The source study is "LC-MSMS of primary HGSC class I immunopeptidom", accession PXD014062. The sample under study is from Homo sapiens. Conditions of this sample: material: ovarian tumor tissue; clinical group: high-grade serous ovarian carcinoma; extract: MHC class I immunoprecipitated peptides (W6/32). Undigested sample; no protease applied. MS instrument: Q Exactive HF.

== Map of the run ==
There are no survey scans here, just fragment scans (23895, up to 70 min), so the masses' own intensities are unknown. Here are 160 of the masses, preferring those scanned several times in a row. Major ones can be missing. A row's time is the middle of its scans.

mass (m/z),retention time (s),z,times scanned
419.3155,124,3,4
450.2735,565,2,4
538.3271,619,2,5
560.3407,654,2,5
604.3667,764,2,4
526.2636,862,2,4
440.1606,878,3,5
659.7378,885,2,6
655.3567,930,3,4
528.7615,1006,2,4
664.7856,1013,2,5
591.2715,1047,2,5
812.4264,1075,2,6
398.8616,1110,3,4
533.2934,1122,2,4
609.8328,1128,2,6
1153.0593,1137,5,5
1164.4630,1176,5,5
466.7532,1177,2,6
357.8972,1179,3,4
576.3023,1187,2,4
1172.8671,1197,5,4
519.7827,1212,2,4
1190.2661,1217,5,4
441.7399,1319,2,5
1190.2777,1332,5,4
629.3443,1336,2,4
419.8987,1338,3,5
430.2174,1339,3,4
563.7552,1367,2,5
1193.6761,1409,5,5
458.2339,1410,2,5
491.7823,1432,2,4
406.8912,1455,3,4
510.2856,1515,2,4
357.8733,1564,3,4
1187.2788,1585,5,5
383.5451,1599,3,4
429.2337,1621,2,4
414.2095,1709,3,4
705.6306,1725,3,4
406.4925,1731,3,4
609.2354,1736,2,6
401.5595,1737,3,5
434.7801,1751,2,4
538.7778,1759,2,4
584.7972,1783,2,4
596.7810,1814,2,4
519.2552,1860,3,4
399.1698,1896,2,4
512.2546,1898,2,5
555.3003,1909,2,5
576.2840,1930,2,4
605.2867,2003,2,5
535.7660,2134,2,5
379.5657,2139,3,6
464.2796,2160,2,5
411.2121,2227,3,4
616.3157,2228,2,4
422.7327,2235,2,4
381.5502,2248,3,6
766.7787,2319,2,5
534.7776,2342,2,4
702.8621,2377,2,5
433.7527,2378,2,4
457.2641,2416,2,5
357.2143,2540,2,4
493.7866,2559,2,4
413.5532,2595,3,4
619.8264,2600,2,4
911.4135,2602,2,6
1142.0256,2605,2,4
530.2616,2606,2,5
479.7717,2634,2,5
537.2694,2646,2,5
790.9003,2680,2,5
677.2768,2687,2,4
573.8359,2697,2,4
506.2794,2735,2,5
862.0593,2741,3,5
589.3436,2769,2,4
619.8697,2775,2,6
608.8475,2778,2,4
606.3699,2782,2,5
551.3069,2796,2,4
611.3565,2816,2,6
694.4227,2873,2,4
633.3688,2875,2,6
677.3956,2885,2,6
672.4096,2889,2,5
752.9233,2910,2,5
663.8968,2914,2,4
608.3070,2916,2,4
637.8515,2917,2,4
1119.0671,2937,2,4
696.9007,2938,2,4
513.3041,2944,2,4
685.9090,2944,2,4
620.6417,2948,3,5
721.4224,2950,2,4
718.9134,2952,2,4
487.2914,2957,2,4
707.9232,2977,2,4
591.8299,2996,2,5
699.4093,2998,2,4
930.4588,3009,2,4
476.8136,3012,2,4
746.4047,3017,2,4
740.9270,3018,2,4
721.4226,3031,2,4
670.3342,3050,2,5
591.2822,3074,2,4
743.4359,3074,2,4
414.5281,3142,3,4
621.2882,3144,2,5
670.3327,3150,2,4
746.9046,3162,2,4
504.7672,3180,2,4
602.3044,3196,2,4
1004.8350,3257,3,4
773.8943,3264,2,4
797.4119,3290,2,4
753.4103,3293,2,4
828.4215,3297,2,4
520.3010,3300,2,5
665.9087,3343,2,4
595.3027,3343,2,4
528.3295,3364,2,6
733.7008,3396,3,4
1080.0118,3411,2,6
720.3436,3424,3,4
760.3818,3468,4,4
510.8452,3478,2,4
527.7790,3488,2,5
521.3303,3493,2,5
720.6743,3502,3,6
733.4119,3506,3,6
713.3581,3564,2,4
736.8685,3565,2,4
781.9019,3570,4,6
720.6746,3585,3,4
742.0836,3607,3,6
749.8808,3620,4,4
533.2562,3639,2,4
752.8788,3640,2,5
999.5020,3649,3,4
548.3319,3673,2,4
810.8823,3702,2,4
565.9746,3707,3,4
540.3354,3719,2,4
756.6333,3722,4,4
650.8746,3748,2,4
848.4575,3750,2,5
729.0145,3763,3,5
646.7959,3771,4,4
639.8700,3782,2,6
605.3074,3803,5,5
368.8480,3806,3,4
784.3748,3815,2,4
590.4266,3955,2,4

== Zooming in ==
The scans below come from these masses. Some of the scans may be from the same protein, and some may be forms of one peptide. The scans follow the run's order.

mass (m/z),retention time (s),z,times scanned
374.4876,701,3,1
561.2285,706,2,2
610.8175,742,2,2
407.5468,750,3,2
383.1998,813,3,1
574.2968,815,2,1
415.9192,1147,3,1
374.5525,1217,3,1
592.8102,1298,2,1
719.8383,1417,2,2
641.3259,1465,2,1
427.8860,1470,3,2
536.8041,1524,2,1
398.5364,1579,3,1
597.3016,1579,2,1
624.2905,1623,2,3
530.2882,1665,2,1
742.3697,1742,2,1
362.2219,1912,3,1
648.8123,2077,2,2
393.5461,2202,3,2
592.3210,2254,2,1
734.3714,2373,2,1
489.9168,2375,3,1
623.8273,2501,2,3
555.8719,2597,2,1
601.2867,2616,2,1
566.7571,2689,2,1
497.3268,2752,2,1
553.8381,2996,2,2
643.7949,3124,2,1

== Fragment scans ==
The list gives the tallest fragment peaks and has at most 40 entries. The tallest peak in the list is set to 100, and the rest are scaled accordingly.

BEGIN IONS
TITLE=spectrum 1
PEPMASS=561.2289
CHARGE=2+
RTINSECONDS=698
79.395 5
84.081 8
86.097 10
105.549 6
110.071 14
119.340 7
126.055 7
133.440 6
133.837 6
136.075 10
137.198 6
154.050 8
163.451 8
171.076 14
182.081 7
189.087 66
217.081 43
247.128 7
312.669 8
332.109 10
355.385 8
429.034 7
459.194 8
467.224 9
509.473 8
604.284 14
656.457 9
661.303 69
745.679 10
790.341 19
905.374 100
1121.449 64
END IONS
Interpreted peaks:
* 182.081 = y1
* 467.224 = y3
* 604.284 = y4
* 661.303 = y5
* 790.341 = y6
* 905.374 = y7
* 217.081 = b2
* 332.109 = b3
* 189.087 = a2
* 1121.449 = p
* 110.071 = H immonium
* 136.075 = Y immonium
Leading candidate: SEDEGHREY
Chance of being right: 0.99
Protein: Phosphatase and actin regulator 2 (PHACTR2, O75167)

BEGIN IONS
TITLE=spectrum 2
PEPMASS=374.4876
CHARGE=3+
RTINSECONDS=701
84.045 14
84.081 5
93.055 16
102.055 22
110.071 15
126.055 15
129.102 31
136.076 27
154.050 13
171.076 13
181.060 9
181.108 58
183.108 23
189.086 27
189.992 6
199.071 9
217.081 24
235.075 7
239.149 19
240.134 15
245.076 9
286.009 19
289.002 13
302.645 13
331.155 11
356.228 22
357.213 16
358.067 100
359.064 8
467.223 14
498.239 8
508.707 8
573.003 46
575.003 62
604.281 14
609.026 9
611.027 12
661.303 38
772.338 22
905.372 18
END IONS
The same neutral mass as scan 1, at another charge and at about the same time. Recurring here: scan 1's b2, y3, y4, y5 and y7.
Interpreted peaks:
* 467.223 = y3
* 604.281 = y4
* 302.645 = y4²⁺
* 661.303 = y5
* 331.155 = y5²⁺
* 905.372 = y7
* 217.081 = b2
* 772.338 = y6-H2O
* 508.707 = y8-H2O²⁺
* 199.071 = b2-H2O
* 189.086 = a2
* 84.045 = E-H2O immonium
* 102.055 = E immonium
* 110.071 = H immonium
* 136.076 = Y immonium
Leading candidate: SEDEGHREY
Chance of being right: 0.99
Protein: Phosphatase and actin regulator 2 (PHACTR2, O75167)

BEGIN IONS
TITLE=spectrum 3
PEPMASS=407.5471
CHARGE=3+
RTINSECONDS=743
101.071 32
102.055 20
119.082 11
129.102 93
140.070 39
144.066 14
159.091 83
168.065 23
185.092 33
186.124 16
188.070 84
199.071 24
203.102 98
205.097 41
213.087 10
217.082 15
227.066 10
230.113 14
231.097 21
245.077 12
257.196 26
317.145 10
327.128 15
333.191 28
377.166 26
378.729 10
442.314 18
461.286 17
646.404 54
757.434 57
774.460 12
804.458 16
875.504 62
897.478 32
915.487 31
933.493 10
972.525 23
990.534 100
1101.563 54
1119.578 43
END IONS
Interpreted peaks:
* 205.097 = y1
* 333.191 = y2
* 461.286 = y3
* 646.404 = y5
* 774.460 = y6
* 875.504 = y7
* 990.534 = y8
* 1119.578 = y9
* 231.097 = b2
* 757.434 = y6-NH3
* 972.525 = y8-H2O
* 1101.563 = y9-H2O
* 213.087 = b2-H2O
* 203.102 = a2
* 186.124 = internal-GK
* 199.071 = internal-DT-H2O
* 217.082 = internal-DT
* 227.066 = internal-ED-H2O
* 230.113 = internal-TQ
* 245.077 = internal-ED
* 257.196 = internal-KK
* 442.314 = internal-GKKK
* 101.071 = Q immonium
* 102.055 = E immonium
* 159.091 = W immonium
Leading candidate: TEDTQGKKKW
Chance of being right: 0.99
Protein: Kinase D-interacting substrate of 220 kDa (KIDINS220, Q9ULH0)

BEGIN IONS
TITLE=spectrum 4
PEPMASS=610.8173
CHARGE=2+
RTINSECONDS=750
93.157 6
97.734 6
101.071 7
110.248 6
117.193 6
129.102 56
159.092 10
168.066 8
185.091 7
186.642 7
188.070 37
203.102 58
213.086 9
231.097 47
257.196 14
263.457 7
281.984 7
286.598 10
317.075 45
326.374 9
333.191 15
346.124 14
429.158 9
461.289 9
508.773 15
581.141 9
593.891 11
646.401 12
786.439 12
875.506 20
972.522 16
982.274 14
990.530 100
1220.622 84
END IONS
The same neutral mass as scan 3, at another charge and at about the same time. Recurring here: that scan's b2, y2, y3, y5, y7 and y8.
Interpreted peaks:
* 333.191 = y2
* 461.289 = y3
* 646.401 = y5
* 875.506 = y7
* 990.530 = y8
* 231.097 = b2
* 346.124 = b3
* 508.773 = b9²⁺
* 972.522 = y8-H2O
* 213.086 = b2-H2O
* 429.158 = b4-H2O
* 203.102 = a2
* 1220.622 = p
* 257.196 = internal-KK
* 101.071 = Q immonium
* 159.092 = W immonium
Leading candidate: TEDTQGKKKW
Chance of being right: 0.99
Protein: Kinase D-interacting substrate of 220 kDa (KIDINS220, Q9ULH0)

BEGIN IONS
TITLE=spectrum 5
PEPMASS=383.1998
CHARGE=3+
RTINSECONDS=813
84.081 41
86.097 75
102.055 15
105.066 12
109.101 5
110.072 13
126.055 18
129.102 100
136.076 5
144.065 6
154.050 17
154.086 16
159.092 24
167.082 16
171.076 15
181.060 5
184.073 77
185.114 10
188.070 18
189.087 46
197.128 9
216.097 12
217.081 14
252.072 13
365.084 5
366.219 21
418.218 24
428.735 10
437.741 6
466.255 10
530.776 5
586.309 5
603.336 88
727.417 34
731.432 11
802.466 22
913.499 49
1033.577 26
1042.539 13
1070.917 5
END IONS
Interpreted peaks:
* 418.218 = y3
* 603.336 = y5
* 731.432 = y6
* 366.219 = y6²⁺
* 802.466 = y7
* 466.255 = y8²⁺
* 530.776 = y9²⁺
* 217.081 = b2
* 586.309 = y5-NH3
* 913.499 = y8-H2O
* 1042.539 = y9-H2O
* 189.087 = a2
* 84.081 = K-NH3 immonium
* 102.055 = E immonium
* 159.092 = W immonium
Leading candidate: SEEAKGKGRW
Chance of being right: 0.99
Protein: BCL-6 corepressor-like protein 1 (BCORL1, Q5H9F3)

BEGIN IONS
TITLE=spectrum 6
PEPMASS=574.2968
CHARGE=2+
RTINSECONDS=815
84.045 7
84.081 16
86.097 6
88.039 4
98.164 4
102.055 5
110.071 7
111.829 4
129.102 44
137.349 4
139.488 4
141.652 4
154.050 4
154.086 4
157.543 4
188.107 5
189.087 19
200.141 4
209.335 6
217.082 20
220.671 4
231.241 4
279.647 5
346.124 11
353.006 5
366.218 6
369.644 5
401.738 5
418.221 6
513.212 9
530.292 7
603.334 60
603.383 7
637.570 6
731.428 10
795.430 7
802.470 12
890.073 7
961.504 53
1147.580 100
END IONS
The same neutral mass as scan 5, at another charge and at about the same time. The peaks in common include scan 5's b2, y3, y5, y6, y6²⁺ and y7.
Interpreted peaks:
* 418.221 = y3
* 603.334 = y5
* 731.428 = y6
* 366.218 = y6²⁺
* 802.470 = y7
* 401.738 = y7²⁺
* 217.082 = b2
* 346.124 = b3
* 189.087 = a2
* 1147.580 = p
* 84.045 = E-H2O immonium
* 84.081 = K-NH3 immonium
* 102.055 = E immonium
Leading candidate: SEEAKGKGRW
Chance of being right: 0.99
Protein: BCL-6 corepressor-like protein 1 (BCORL1, Q5H9F3)

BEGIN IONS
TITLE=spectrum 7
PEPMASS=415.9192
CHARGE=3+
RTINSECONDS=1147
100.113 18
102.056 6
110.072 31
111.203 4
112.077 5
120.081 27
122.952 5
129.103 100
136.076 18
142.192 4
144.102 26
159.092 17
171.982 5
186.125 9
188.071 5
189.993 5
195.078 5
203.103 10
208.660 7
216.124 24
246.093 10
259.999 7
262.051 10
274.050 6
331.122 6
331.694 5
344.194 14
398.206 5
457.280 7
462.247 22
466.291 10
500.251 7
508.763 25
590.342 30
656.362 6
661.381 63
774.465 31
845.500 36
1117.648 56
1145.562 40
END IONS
Interpreted peaks:
* 462.247 = y3
* 590.342 = y4
* 661.381 = y5
* 774.465 = y6
* 845.500 = y7
* 1117.648 = y10
* 344.194 = internal-SGKA
* 159.092 = W immonium
Leading candidate: KSGKALAKTRW
Chance of being right: 0.99
Protein: Melanoma-associated antigen D4 (MAGED4, Q96JG8)

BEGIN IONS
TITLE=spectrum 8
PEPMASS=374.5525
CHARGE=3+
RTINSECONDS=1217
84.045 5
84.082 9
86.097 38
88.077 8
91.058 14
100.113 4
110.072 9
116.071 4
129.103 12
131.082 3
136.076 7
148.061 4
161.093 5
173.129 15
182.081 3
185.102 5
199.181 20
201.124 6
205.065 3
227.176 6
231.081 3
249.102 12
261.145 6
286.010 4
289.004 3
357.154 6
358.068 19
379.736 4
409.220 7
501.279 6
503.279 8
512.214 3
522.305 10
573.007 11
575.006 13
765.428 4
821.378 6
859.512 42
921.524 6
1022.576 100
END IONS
Interpreted peaks:
* 182.081 = y1
* 409.220 = y3
* 522.305 = y4
* 765.428 = y6
* 921.524 = y7
* 1022.576 = y8
* 201.124 = b2
* 503.279 = y8-NH3²⁺
* 173.129 = a2
* 501.279 = internal-TRKD
* 84.082 = K-NH3 immonium
* 86.097 = L/I immonium
* 136.076 = Y immonium
Leading candidate: VTRKDLARY
Chance of being right: 0.99
Protein: H(+)/Cl(-) exchange transporter 7 (CLCN7, P51798)

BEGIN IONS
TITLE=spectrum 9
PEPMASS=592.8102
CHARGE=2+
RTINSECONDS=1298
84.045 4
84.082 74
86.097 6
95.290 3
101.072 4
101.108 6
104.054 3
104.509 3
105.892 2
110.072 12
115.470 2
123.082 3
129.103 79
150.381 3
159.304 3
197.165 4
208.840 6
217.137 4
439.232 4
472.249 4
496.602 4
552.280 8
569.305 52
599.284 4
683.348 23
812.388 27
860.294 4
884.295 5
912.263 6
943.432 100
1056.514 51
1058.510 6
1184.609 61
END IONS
Interpreted peaks:
* 472.249 = y4
* 569.305 = y5
* 683.348 = y6
* 812.388 = y7
* 943.432 = y8
* 1056.514 = y9
* 552.280 = y5-NH3
* 599.284 = b5-NH3
* 101.108 = a1
* 1184.609 = p
* 84.045 = E-H2O immonium
* 84.082 = K-NH3 immonium
* 86.097 = L/I immonium
* 104.054 = M immonium
Leading candidate: KLMENPPREA
Chance of being right: 0.99
Protein: Thyrotroph embryonic factor (TEF, Q10587)

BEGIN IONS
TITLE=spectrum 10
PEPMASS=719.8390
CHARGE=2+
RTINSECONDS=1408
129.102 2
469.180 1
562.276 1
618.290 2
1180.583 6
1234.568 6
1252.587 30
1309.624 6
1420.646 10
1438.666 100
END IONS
Interpreted peaks: none
Leading candidate: no reliable match

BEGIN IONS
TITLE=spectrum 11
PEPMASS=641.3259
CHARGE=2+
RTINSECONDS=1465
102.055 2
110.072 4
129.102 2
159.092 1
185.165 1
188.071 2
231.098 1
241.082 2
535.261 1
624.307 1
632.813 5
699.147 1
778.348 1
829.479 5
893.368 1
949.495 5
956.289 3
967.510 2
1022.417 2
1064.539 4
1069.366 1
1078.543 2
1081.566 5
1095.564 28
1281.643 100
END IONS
Interpreted peaks:
* 829.479 = y6
* 1081.566 = y8
* 949.495 = b8
* 1064.539 = y8-NH3
* 632.813 = p-NH3²⁺
* 1281.643 = p
* 102.055 = E immonium
* 110.072 = H immonium
* 159.092 = W immonium
Leading candidate: AEHDRIARQW
Chance of being right: 0.90
Protein: Ubiquitin-conjugating enzyme E2 E3 (UBE2E3, Q969T4)

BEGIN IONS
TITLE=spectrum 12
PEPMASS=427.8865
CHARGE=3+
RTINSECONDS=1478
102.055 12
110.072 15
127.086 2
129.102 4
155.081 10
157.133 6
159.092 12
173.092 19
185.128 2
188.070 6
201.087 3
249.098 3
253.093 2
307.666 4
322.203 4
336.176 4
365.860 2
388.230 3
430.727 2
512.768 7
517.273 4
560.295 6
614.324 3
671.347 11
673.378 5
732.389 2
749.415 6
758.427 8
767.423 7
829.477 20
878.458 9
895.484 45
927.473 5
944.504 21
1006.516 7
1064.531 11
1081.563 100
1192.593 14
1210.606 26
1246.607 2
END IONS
Interpreted peaks:
* 560.295 = y4
* 673.378 = y5
* 829.477 = y6
* 944.504 = y7
* 1081.563 = y8
* 1210.606 = y9
* 201.087 = b2
* 927.473 = y7-NH3
* 1064.531 = y8-NH3
* 1192.593 = y9-H2O
* 173.092 = a2
* 157.133 = internal-IA-CO
* 185.128 = internal-IA
* 253.093 = internal-HD
* 102.055 = E immonium
* 110.072 = H immonium
* 159.092 = W immonium
Leading candidate: AEHDRIARQW
Chance of being right: 0.99
Protein: Ubiquitin-conjugating enzyme E2 E3 (UBE2E3, Q969T4)

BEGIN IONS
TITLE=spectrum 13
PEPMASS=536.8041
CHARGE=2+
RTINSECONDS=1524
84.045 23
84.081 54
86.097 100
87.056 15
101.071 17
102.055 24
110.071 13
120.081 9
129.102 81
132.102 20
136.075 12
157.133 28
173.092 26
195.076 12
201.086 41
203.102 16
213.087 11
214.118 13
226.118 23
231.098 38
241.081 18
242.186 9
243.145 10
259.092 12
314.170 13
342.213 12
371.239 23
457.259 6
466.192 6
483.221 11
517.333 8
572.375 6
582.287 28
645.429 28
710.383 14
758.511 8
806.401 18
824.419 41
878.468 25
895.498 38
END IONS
Interpreted peaks:
* 132.102 = y1
* 572.375 = y5
* 259.092 = b2
* 241.081 = b2-H2O
* 483.221 = b4-H2O
* 582.287 = b5-H2O
* 710.383 = b6-H2O
* 824.419 = b7-H2O
* 102.055 = a1
* 231.098 = a2
* 342.213 = internal-NKV
* 84.045 = E-H2O immonium
* 84.081 = K-NH3 immonium
* 86.097 = L/I immonium
* 87.056 = N immonium
Leading candidate: EENKVKNVL
Chance of being right: 0.90
Protein: 1-phosphatidylinositol 4,5-bisphosphate phosphodiesterase eta-1 (PLCH1, Q4KWH8)

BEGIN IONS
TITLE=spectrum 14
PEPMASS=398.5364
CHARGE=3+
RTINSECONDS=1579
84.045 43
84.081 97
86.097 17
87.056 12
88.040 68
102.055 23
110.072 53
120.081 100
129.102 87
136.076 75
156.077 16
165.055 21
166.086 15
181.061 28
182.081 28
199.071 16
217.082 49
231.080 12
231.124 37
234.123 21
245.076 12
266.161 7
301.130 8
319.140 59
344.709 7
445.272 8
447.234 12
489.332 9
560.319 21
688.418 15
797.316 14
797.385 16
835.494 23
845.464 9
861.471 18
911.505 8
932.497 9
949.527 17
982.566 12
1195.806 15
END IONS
Interpreted peaks:
* 182.081 = y1
* 319.140 = y2
* 447.234 = y3
* 560.319 = y4
* 688.418 = y5
* 344.709 = y5²⁺
* 949.527 = y7
* 245.076 = b2
* 301.130 = y2-H2O
* 932.497 = y7-NH3
* 88.040 = a1
* 217.082 = a2
* 266.161 = internal-KH
* 84.045 = E-H2O immonium
* 84.081 = K-NH3 immonium
* 86.097 = L/I immonium
* 87.056 = N immonium
* 102.055 = E immonium
* 110.072 = H immonium
* 120.081 = F immonium
* 136.076 = Y immonium
Leading candidate: DENFKLKHY
Chance of being right: 0.99
Protein: Peptidyl-prolyl cis-trans isomerase C (PPIC, P45877) (or a close relative)

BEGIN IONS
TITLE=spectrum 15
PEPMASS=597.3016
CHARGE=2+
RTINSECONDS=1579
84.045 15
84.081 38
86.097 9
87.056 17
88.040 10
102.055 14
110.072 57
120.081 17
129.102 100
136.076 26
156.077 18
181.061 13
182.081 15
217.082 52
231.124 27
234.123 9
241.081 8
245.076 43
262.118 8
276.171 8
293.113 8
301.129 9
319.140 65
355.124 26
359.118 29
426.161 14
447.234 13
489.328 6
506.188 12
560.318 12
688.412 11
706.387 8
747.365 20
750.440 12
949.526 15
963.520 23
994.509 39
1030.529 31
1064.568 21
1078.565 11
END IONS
The same neutral mass as scan 14, at another charge and at about the same time. Shared peaks include scan 14's b2, y1, y2, y3, y4, y5 and y7.
Interpreted peaks:
* 182.081 = y1
* 319.140 = y2
* 447.234 = y3
* 560.318 = y4
* 688.412 = y5
* 949.526 = y7
* 1078.565 = y8
* 245.076 = b2
* 359.118 = b3
* 506.188 = b4
* 747.365 = b6
* 301.129 = y2-H2O
* 994.509 = b8-H2O
* 88.040 = a1
* 217.082 = a2
* 234.123 = internal-NF-CO
* 262.118 = internal-NF
* 276.171 = internal-FK
* 84.045 = E-H2O immonium
* 84.081 = K-NH3 immonium
* 86.097 = L/I immonium
* 87.056 = N immonium
* 102.055 = E immonium
* 110.072 = H immonium
* 120.081 = F immonium
* 136.076 = Y immonium
Leading candidate: DENFKLKHY
Chance of being right: 0.99
Protein: Peptidyl-prolyl cis-trans isomerase C (PPIC, P45877) (or a close relative)

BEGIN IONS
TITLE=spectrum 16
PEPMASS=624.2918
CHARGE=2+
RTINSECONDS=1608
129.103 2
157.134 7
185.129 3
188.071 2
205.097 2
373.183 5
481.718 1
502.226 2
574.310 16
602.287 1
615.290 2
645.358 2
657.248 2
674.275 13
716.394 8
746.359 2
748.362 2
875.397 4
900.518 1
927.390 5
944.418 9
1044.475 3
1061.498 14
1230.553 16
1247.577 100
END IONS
Interpreted peaks:
* 205.097 = y1
* 574.310 = y4
* 746.359 = y6
* 875.397 = y7
* 373.183 = b3
* 502.226 = b4
* 674.275 = b6
* 944.418 = b8
* 657.248 = b6-NH3
* 927.390 = b8-NH3
* 615.290 = p-H2O²⁺
* 1247.577 = p
Leading candidate: RTDEGDNRVW
Chance of being right: 0.99
Protein: Lymphocyte antigen 6K (LY6K, Q17RY6)

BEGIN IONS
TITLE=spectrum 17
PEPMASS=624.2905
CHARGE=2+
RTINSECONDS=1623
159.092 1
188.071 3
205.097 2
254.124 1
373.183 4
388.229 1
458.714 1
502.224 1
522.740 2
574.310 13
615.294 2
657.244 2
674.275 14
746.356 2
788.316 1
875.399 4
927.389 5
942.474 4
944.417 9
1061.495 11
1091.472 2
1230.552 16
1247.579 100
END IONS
Same precursor as scan 16 and at about the same time. Recurring here: that scan's b3, b4, b6, b8, y1, y4, y6 and y7.
Interpreted peaks:
* 205.097 = y1
* 574.310 = y4
* 746.356 = y6
* 875.399 = y7
* 1091.472 = y9
* 373.183 = b3
* 502.224 = b4
* 674.275 = b6
* 788.316 = b7
* 944.417 = b8
* 657.244 = b6-NH3
* 927.389 = b8-NH3
* 1247.579 = p
* 159.092 = W immonium
Leading candidate: RTDEGDNRVW
Chance of being right: 0.99
Protein: Lymphocyte antigen 6K (LY6K, Q17RY6)

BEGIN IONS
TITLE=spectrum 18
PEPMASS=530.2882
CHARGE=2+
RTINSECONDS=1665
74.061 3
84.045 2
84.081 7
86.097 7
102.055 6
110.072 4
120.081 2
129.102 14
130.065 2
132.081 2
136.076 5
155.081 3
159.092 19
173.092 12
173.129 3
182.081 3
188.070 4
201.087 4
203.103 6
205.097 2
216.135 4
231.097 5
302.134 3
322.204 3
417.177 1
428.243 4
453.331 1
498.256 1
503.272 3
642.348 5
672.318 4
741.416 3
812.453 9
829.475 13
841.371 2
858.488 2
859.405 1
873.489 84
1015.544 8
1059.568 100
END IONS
Interpreted peaks:
* 205.097 = y1
* 503.272 = y4
* 829.475 = y7
* 231.097 = b2
* 302.134 = b3
* 428.243 = b8²⁺
* 642.348 = y5-NH3
* 741.416 = y6-NH3
* 812.453 = y7-NH3
* 74.061 = a1
* 203.103 = a2
* 1059.568 = p
* 84.045 = E-H2O immonium
* 102.055 = E immonium
* 159.092 = W immonium
Leading candidate: TEAVRAARW
Chance of being right: 0.85
Protein: WD repeat-containing protein 25 (WDR25, Q64LD2)

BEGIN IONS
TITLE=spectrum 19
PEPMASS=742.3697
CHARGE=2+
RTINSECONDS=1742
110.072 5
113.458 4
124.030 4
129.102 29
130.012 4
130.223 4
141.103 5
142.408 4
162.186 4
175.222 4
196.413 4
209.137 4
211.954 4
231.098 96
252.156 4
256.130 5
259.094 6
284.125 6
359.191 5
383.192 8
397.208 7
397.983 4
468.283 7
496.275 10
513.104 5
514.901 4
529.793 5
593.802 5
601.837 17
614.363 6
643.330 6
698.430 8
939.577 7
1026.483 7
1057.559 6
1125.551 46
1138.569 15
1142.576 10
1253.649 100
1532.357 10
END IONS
Interpreted peaks: none
Leading candidate: unidentified

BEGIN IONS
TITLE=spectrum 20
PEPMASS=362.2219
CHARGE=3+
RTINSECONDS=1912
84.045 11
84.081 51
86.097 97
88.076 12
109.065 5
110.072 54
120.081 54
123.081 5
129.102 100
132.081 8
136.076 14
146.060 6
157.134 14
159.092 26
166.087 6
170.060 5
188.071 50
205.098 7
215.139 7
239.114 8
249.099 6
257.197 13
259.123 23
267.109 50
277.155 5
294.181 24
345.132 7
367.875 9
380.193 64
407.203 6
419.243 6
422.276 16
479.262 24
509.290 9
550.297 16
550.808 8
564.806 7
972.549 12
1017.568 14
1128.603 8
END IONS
Interpreted peaks:
* 166.087 = y1
* 294.181 = y2
* 422.276 = y3
* 267.109 = b2
* 380.193 = b3
* 479.262 = b4
* 550.297 = b5
* 277.155 = y2-NH3
* 249.099 = b2-H2O
* 239.114 = a2
* 257.197 = internal-KK
* 84.045 = E-H2O immonium
* 84.081 = K-NH3 immonium
* 86.097 = L/I immonium
* 110.072 = H immonium
* 120.081 = F immonium
Leading candidate: HEIVAIKKF
Chance of being right: 0.99
Protein: Cyclin-dependent kinase-like 5 (CDKL5, O76039)

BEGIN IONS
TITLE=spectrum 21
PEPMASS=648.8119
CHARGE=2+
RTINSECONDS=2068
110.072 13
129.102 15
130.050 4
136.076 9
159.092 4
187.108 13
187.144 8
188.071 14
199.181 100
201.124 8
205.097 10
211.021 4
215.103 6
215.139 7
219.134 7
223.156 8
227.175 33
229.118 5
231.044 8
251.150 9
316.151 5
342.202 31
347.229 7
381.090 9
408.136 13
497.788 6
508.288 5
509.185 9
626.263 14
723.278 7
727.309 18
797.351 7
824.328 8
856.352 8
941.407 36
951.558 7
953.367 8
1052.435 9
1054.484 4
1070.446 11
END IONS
Interpreted peaks:
* 626.263 = y5
* 727.309 = y6
* 856.352 = y7
* 229.118 = b2
* 342.202 = b3
* 187.108 = y2-H2O
* 316.151 = y3-H2O
* 201.124 = a2
* 509.185 = internal-YEES
* 136.076 = Y immonium
Leading candidate: EVLVETYEESV
Chance of being right: 0.90
Protein: Uncharacterized aarF domain-containing protein kinase 2 (ADCK2, Q7Z695)

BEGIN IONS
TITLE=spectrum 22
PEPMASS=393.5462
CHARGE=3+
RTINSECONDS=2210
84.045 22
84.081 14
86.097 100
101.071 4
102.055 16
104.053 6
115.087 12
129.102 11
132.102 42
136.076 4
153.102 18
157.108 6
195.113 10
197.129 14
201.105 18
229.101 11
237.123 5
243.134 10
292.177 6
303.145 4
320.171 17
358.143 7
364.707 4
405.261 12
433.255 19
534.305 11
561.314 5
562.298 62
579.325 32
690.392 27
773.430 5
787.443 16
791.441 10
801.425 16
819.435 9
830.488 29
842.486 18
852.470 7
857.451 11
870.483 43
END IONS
Interpreted peaks:
* 132.102 = y1
* 320.171 = b2
* 433.255 = b3
* 562.298 = b4
* 690.392 = b5
* 787.443 = b6
* 243.134 = y2-H2O
* 303.145 = b2-NH3
* 292.177 = a2
* 405.261 = a3
* 534.305 = a4
* 201.105 = internal-PM-CO
* 229.101 = internal-PM
* 358.143 = internal-PME
* 84.045 = E-H2O immonium
* 84.081 = K-NH3 immonium
* 86.097 = L/I immonium
* 102.055 = E immonium
* 104.053 = M immonium
* 136.076 = Y immonium
Leading candidate: RYLEKPMEI
Chance of being right: 0.99
Protein: Signal transducer and activator of transcription 3 (STAT3, P40763)

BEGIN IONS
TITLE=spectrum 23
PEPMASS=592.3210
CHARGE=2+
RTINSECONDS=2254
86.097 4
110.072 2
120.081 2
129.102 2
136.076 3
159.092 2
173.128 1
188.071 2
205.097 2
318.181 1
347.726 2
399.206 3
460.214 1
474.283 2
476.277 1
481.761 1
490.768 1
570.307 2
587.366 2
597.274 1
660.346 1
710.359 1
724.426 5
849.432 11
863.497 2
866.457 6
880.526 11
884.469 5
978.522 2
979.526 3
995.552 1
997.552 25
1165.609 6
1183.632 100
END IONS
Interpreted peaks:
* 205.097 = y1
* 318.181 = y2
* 474.283 = y3
* 587.366 = y4
* 724.426 = y5
* 880.526 = y6
* 995.552 = y7
* 460.214 = b4
* 597.274 = b5
* 710.359 = b6
* 866.457 = b7
* 863.497 = y6-NH3
* 978.522 = y7-NH3
* 849.432 = b7-NH3
* 481.761 = b8-NH3²⁺
* 1183.632 = p
* 86.097 = L/I immonium
* 110.072 = H immonium
* 159.092 = W immonium
Leading candidate: STDRHIRLW
Chance of being right: 0.55
Next best: TSDRHIRIW 0.35
Protein: Ribosome biogenesis protein WDR12 (WDR12, Q9GZL7), if the peptide is right

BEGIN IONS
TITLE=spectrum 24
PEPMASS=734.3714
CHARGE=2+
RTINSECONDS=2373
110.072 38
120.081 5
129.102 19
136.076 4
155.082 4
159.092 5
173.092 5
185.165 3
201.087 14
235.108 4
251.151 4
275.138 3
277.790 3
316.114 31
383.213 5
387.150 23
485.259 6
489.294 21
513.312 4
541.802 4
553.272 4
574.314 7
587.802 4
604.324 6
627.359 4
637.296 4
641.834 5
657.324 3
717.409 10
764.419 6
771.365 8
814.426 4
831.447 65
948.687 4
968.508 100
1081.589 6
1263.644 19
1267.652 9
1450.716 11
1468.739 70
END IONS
Interpreted peaks:
* 489.294 = y3
* 604.324 = y4
* 717.409 = y5
* 831.447 = y6
* 968.508 = y7
* 1081.589 = y8
* 1267.652 = y10
* 201.087 = b2
* 316.114 = b3
* 387.150 = b4
* 637.296 = b6
* 1263.644 = b11
* 814.426 = y6-NH3
* 173.092 = a2
* 251.151 = internal-LH
* 513.312 = internal-LDRK
* 110.072 = H immonium
* 159.092 = W immonium
Leading candidate: AEDALHNLDRKW
Chance of being right: 0.99
Protein: Serine/arginine-rich splicing factor 10 (SRSF10, O75494)

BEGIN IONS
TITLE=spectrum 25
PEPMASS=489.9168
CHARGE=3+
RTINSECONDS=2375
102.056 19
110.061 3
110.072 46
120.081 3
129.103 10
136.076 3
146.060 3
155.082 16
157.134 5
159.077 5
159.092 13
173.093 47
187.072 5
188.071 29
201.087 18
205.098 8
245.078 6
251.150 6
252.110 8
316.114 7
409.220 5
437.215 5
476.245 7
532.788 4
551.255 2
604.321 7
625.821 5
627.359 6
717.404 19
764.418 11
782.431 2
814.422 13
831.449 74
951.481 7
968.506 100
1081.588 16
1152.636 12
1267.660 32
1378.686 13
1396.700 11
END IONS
The same neutral mass as scan 24, in a different charge state and at about the same time. Shared peaks include that scan's b2, b3, y4, y5, y6, y7, y8 and y10.
Interpreted peaks:
* 205.098 = y1
* 604.321 = y4
* 717.404 = y5
* 831.449 = y6
* 968.506 = y7
* 1081.588 = y8
* 1152.636 = y9
* 1267.660 = y10
* 1396.700 = y11
* 201.087 = b2
* 316.114 = b3
* 814.422 = y6-NH3
* 951.481 = y7-NH3
* 476.245 = y7-NH3²⁺
* 532.788 = y8-NH3²⁺
* 625.821 = y10-NH3²⁺
* 1378.686 = y11-H2O
* 173.093 = a2
* 159.077 = internal-DA-CO
* 187.072 = internal-DA
* 245.078 = internal-ED
* 251.150 = internal-LH
* 252.110 = internal-HN
* 437.215 = internal-DALH
* 102.056 = E immonium
* 110.072 = H immonium
* 159.092 = W immonium
Leading candidate: AEDALHNLDRKW
Chance of being right: 0.99
Protein: Serine/arginine-rich splicing factor 10 (SRSF10, O75494)

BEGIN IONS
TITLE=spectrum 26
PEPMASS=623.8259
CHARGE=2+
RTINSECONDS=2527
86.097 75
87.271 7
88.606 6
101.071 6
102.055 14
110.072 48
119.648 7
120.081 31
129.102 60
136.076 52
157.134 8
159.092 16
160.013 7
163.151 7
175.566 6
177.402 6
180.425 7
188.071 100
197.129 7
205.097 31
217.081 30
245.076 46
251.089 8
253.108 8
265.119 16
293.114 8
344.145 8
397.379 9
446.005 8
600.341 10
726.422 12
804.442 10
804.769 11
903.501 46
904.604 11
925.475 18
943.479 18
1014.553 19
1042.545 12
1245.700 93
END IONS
Interpreted peaks:
* 205.097 = y1
* 804.442 = y7
* 903.501 = y8
* 245.076 = b2
* 344.145 = b3
* 943.479 = b9
* 1042.545 = b10
* 925.475 = b9-H2O
* 217.081 = a2
* 1014.553 = a10
* 102.055 = E immonium
* 159.092 = W immonium
Leading candidate: DEVVARTATVW
Chance of being right: 0.99
Protein: RasGAP-activating-like protein 1 (RASAL1, O95294)

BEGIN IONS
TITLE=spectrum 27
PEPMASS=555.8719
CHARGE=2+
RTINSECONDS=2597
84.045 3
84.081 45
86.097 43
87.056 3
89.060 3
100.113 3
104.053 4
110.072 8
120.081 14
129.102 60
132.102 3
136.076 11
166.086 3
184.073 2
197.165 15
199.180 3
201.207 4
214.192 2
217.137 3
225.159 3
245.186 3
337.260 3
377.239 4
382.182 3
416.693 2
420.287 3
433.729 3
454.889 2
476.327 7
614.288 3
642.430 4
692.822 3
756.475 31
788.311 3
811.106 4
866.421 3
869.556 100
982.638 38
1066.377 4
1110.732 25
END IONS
Interpreted peaks:
* 132.102 = y1
* 245.186 = y2
* 642.430 = y5
* 756.475 = y6
* 869.556 = y7
* 982.638 = y8
* 377.239 = b6²⁺
* 225.159 = b2-NH3
* 337.260 = b3-H2O
* 214.192 = a2
* 1110.732 = p
* 84.045 = Q-NH3 immonium
* 84.081 = K-NH3 immonium
* 86.097 = L/I immonium
* 87.056 = N immonium
Leading candidate: KIINQRLIL
Chance of being right: 0.99
Protein: UPF0547 protein C16orf87 (C16orf87, Q6PH81)

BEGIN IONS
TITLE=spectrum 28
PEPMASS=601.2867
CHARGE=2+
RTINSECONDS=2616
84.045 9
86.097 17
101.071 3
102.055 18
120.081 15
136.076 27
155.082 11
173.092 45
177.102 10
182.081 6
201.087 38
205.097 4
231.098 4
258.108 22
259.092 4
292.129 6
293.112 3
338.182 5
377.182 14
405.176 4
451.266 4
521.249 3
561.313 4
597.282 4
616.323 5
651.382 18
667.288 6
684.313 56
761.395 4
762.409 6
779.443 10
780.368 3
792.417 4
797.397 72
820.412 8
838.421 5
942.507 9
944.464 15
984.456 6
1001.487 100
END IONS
Interpreted peaks:
* 182.081 = y1
* 597.282 = y4
* 684.313 = y5
* 797.397 = y6
* 944.464 = y7
* 1001.487 = y8
* 201.087 = b2
* 258.108 = b3
* 405.176 = b4
* 761.395 = b7
* 292.129 = y2-H2O
* 293.112 = y2-NH3
* 667.288 = y5-NH3
* 780.368 = y6-NH3
* 984.456 = y8-NH3
* 173.092 = a2
* 377.182 = a4
* 177.102 = internal-GF-CO
* 205.097 = internal-GF
* 84.045 = E-H2O immonium
* 86.097 = L/I immonium
* 101.071 = Q immonium
* 102.055 = E immonium
* 120.081 = F immonium
* 136.076 = Y immonium
Leading candidate: AEGFISRMQY
Chance of being right: 0.99
Protein: Macrophage-capping protein (CAPG, P40121)
Probable co-eluting peptide: EEYQSLIRY (2+), giving b2 259.092, y2 338.182, y3 451.266, y5 651.382, y6 779.443, y7 942.507

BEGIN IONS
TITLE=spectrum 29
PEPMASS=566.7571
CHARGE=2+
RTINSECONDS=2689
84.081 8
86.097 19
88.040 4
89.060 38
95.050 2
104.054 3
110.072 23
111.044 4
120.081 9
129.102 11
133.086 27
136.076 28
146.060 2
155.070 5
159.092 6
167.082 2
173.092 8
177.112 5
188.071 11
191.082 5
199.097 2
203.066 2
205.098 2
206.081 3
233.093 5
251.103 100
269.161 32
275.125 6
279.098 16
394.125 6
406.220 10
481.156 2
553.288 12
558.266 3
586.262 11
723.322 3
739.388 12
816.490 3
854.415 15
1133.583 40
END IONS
Interpreted peaks:
* 269.161 = y2
* 406.220 = y3
* 553.288 = y4
* 739.388 = y6
* 854.415 = y7
* 279.098 = b2
* 394.125 = b3
* 481.156 = b4
* 88.040 = a1
* 251.103 = a2
* 203.066 = internal-DS
* 275.125 = internal-HH
* 86.097 = L/I immonium
* 110.072 = H immonium
* 120.081 = F immonium
* 136.076 = Y immonium
Leading candidate: DYDSVFHHL
Chance of being right: 0.99
Protein: Enhancer of polycomb homolog 1 (EPC1, Q9H2F5)

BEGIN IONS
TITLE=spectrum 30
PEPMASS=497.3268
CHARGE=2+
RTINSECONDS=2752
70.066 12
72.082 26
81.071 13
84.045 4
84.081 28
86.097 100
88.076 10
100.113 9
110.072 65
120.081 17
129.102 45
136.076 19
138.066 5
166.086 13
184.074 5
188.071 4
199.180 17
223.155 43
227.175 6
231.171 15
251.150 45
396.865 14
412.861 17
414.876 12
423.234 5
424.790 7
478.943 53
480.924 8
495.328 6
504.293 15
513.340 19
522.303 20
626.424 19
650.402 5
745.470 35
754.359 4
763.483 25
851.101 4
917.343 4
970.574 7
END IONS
Interpreted peaks:
* 231.171 = y2
* 251.150 = b2
* 423.234 = b4
* 522.303 = b5
* 650.402 = b6
* 763.483 = b7
* 504.293 = b5-H2O
* 745.470 = b7-H2O
* 223.155 = a2
* 199.180 = internal-LL-CO
* 227.175 = internal-LL
* 72.082 = V immonium
* 84.081 = K-NH3 immonium
* 86.097 = L/I immonium
* 110.072 = H immonium
Leading candidate: HLATVKLLV
Chance of being right: 0.99
Protein: Receptor-interacting serine/threonine-protein kinase 4 (RIPK4, P57078)

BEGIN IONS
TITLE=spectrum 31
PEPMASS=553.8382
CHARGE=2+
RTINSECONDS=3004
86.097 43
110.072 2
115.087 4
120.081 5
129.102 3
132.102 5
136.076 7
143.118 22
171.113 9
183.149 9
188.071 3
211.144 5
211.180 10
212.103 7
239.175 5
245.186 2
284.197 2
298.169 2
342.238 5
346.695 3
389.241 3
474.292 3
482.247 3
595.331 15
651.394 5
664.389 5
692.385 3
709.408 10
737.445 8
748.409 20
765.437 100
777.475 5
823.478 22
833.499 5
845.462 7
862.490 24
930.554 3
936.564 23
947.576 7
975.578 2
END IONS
Interpreted peaks:
* 132.102 = y1
* 245.186 = y2
* 342.238 = y3
* 823.478 = y7
* 936.564 = y8
* 171.113 = b2
* 284.197 = b3
* 651.394 = b6
* 765.437 = b7
* 862.490 = b8
* 975.578 = b9
* 748.409 = b7-NH3
* 845.462 = b8-NH3
* 143.118 = a2
* 737.445 = a7
* 947.576 = a9
* 183.149 = internal-PL-CO
* 211.144 = internal-PL
* 212.103 = internal-PN
* 482.247 = internal-NRPN
* 86.097 = L/I immonium
Leading candidate: GLLNRPNPLL
Chance of being right: 0.99
Protein: Patatin-like phospholipase domain-containing protein 2 (PNPLA2, Q96AD5)

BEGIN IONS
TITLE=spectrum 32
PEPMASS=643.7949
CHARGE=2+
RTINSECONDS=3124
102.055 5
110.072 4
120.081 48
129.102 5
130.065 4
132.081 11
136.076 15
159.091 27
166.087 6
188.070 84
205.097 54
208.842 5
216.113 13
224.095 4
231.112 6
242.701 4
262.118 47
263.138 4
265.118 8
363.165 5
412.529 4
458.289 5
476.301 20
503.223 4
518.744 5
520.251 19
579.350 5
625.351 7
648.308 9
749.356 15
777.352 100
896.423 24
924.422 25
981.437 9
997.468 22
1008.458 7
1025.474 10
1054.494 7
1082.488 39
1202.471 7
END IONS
Interpreted peaks:
* 205.097 = y1
* 262.118 = y2
* 363.165 = y3
* 520.251 = b4
* 648.308 = b6
* 777.352 = b7
* 924.422 = b8
* 1025.474 = b9
* 1082.488 = b10
* 503.223 = b4-NH3
* 749.356 = a7
* 896.423 = a8
* 997.468 = a9
* 1054.494 = a10
* 102.055 = E immonium
* 120.081 = F immonium
* 159.091 = W immonium
Leading candidate: RTFDAGEFTGW
Chance of being right: 0.99
Protein: Receptor-interacting serine/threonine-protein kinase 4 (RIPK4, P57078)

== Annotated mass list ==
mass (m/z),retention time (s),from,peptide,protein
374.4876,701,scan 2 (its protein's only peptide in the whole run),SEDEGHREY,PHACTR2 (rests on one peptide)
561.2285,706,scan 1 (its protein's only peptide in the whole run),SEDEGHREY,PHACTR2 (rests on one peptide)
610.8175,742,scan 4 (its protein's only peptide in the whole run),TEDTQGKKKW,KIDINS220 (rests on one peptide)
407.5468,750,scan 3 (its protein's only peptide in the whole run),TEDTQGKKKW,KIDINS220 (rests on one peptide)
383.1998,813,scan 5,SEEAKGKGRW,BCORL1
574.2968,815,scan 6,SEEAKGKGRW,BCORL1
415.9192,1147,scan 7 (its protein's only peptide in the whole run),KSGKALAKTRW,MAGED4 (rests on one peptide)
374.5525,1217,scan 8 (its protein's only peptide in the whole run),VTRKDLARY,CLCN7 (rests on one peptide)
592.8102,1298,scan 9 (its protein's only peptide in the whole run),KLMENPPREA,TEF (rests on one peptide)
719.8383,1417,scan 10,unknown,-
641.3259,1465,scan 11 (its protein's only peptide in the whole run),AEHDRIARQW,UBE2E3 (rests on one peptide)
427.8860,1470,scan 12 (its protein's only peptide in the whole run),AEHDRIARQW,UBE2E3 (rests on one peptide)
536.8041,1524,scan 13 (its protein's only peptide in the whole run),EENKVKNVL,PLCH1 (rests on one peptide)
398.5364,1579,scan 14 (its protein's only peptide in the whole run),DENFKLKHY,PPIC (or a close relative) (rests on one peptide)
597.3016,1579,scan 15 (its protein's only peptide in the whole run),DENFKLKHY,PPIC (or a close relative) (rests on one peptide)
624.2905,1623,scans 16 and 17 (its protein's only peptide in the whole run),RTDEGDNRVW,LY6K (rests on one peptide)
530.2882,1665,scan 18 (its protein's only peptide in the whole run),TEAVRAARW,WDR25 (rests on one peptide)
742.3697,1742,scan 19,unknown,-
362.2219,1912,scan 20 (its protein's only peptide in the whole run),HEIVAIKKF,CDKL5 (rests on one peptide)
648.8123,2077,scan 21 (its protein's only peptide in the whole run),EVLVETYEESV,ADCK2 (rests on one peptide)
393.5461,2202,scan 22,RYLEKPMEI,STAT3
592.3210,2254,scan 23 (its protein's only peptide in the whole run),STDRHIRLW (uncertain),"WDR12, if the peptide is right (rests on one peptide)"
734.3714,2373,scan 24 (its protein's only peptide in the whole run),AEDALHNLDRKW,SRSF10 (rests on one peptide)
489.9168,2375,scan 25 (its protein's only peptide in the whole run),AEDALHNLDRKW,SRSF10 (rests on one peptide)
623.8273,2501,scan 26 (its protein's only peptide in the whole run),DEVVARTATVW,RASAL1 (rests on one peptide)
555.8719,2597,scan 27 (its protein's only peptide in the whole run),KIINQRLIL,C16orf87 (rests on one peptide)
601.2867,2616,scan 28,AEGFISRMQY,CAPG
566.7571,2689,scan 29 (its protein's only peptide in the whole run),DYDSVFHHL,EPC1 (rests on one peptide)
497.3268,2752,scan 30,HLATVKLLV,RIPK4
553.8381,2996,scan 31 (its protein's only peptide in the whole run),GLLNRPNPLL,PNPLA2 (rests on one peptide)
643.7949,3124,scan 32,RTFDAGEFTGW,RIPK4

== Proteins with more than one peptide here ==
- Scans 30 and 32: 2 peptides of Receptor-interacting serine/threonine-protein kinase 4 (RIPK4, P57078). These scans cover residues 15-25 and 730-738 of its 832 residues.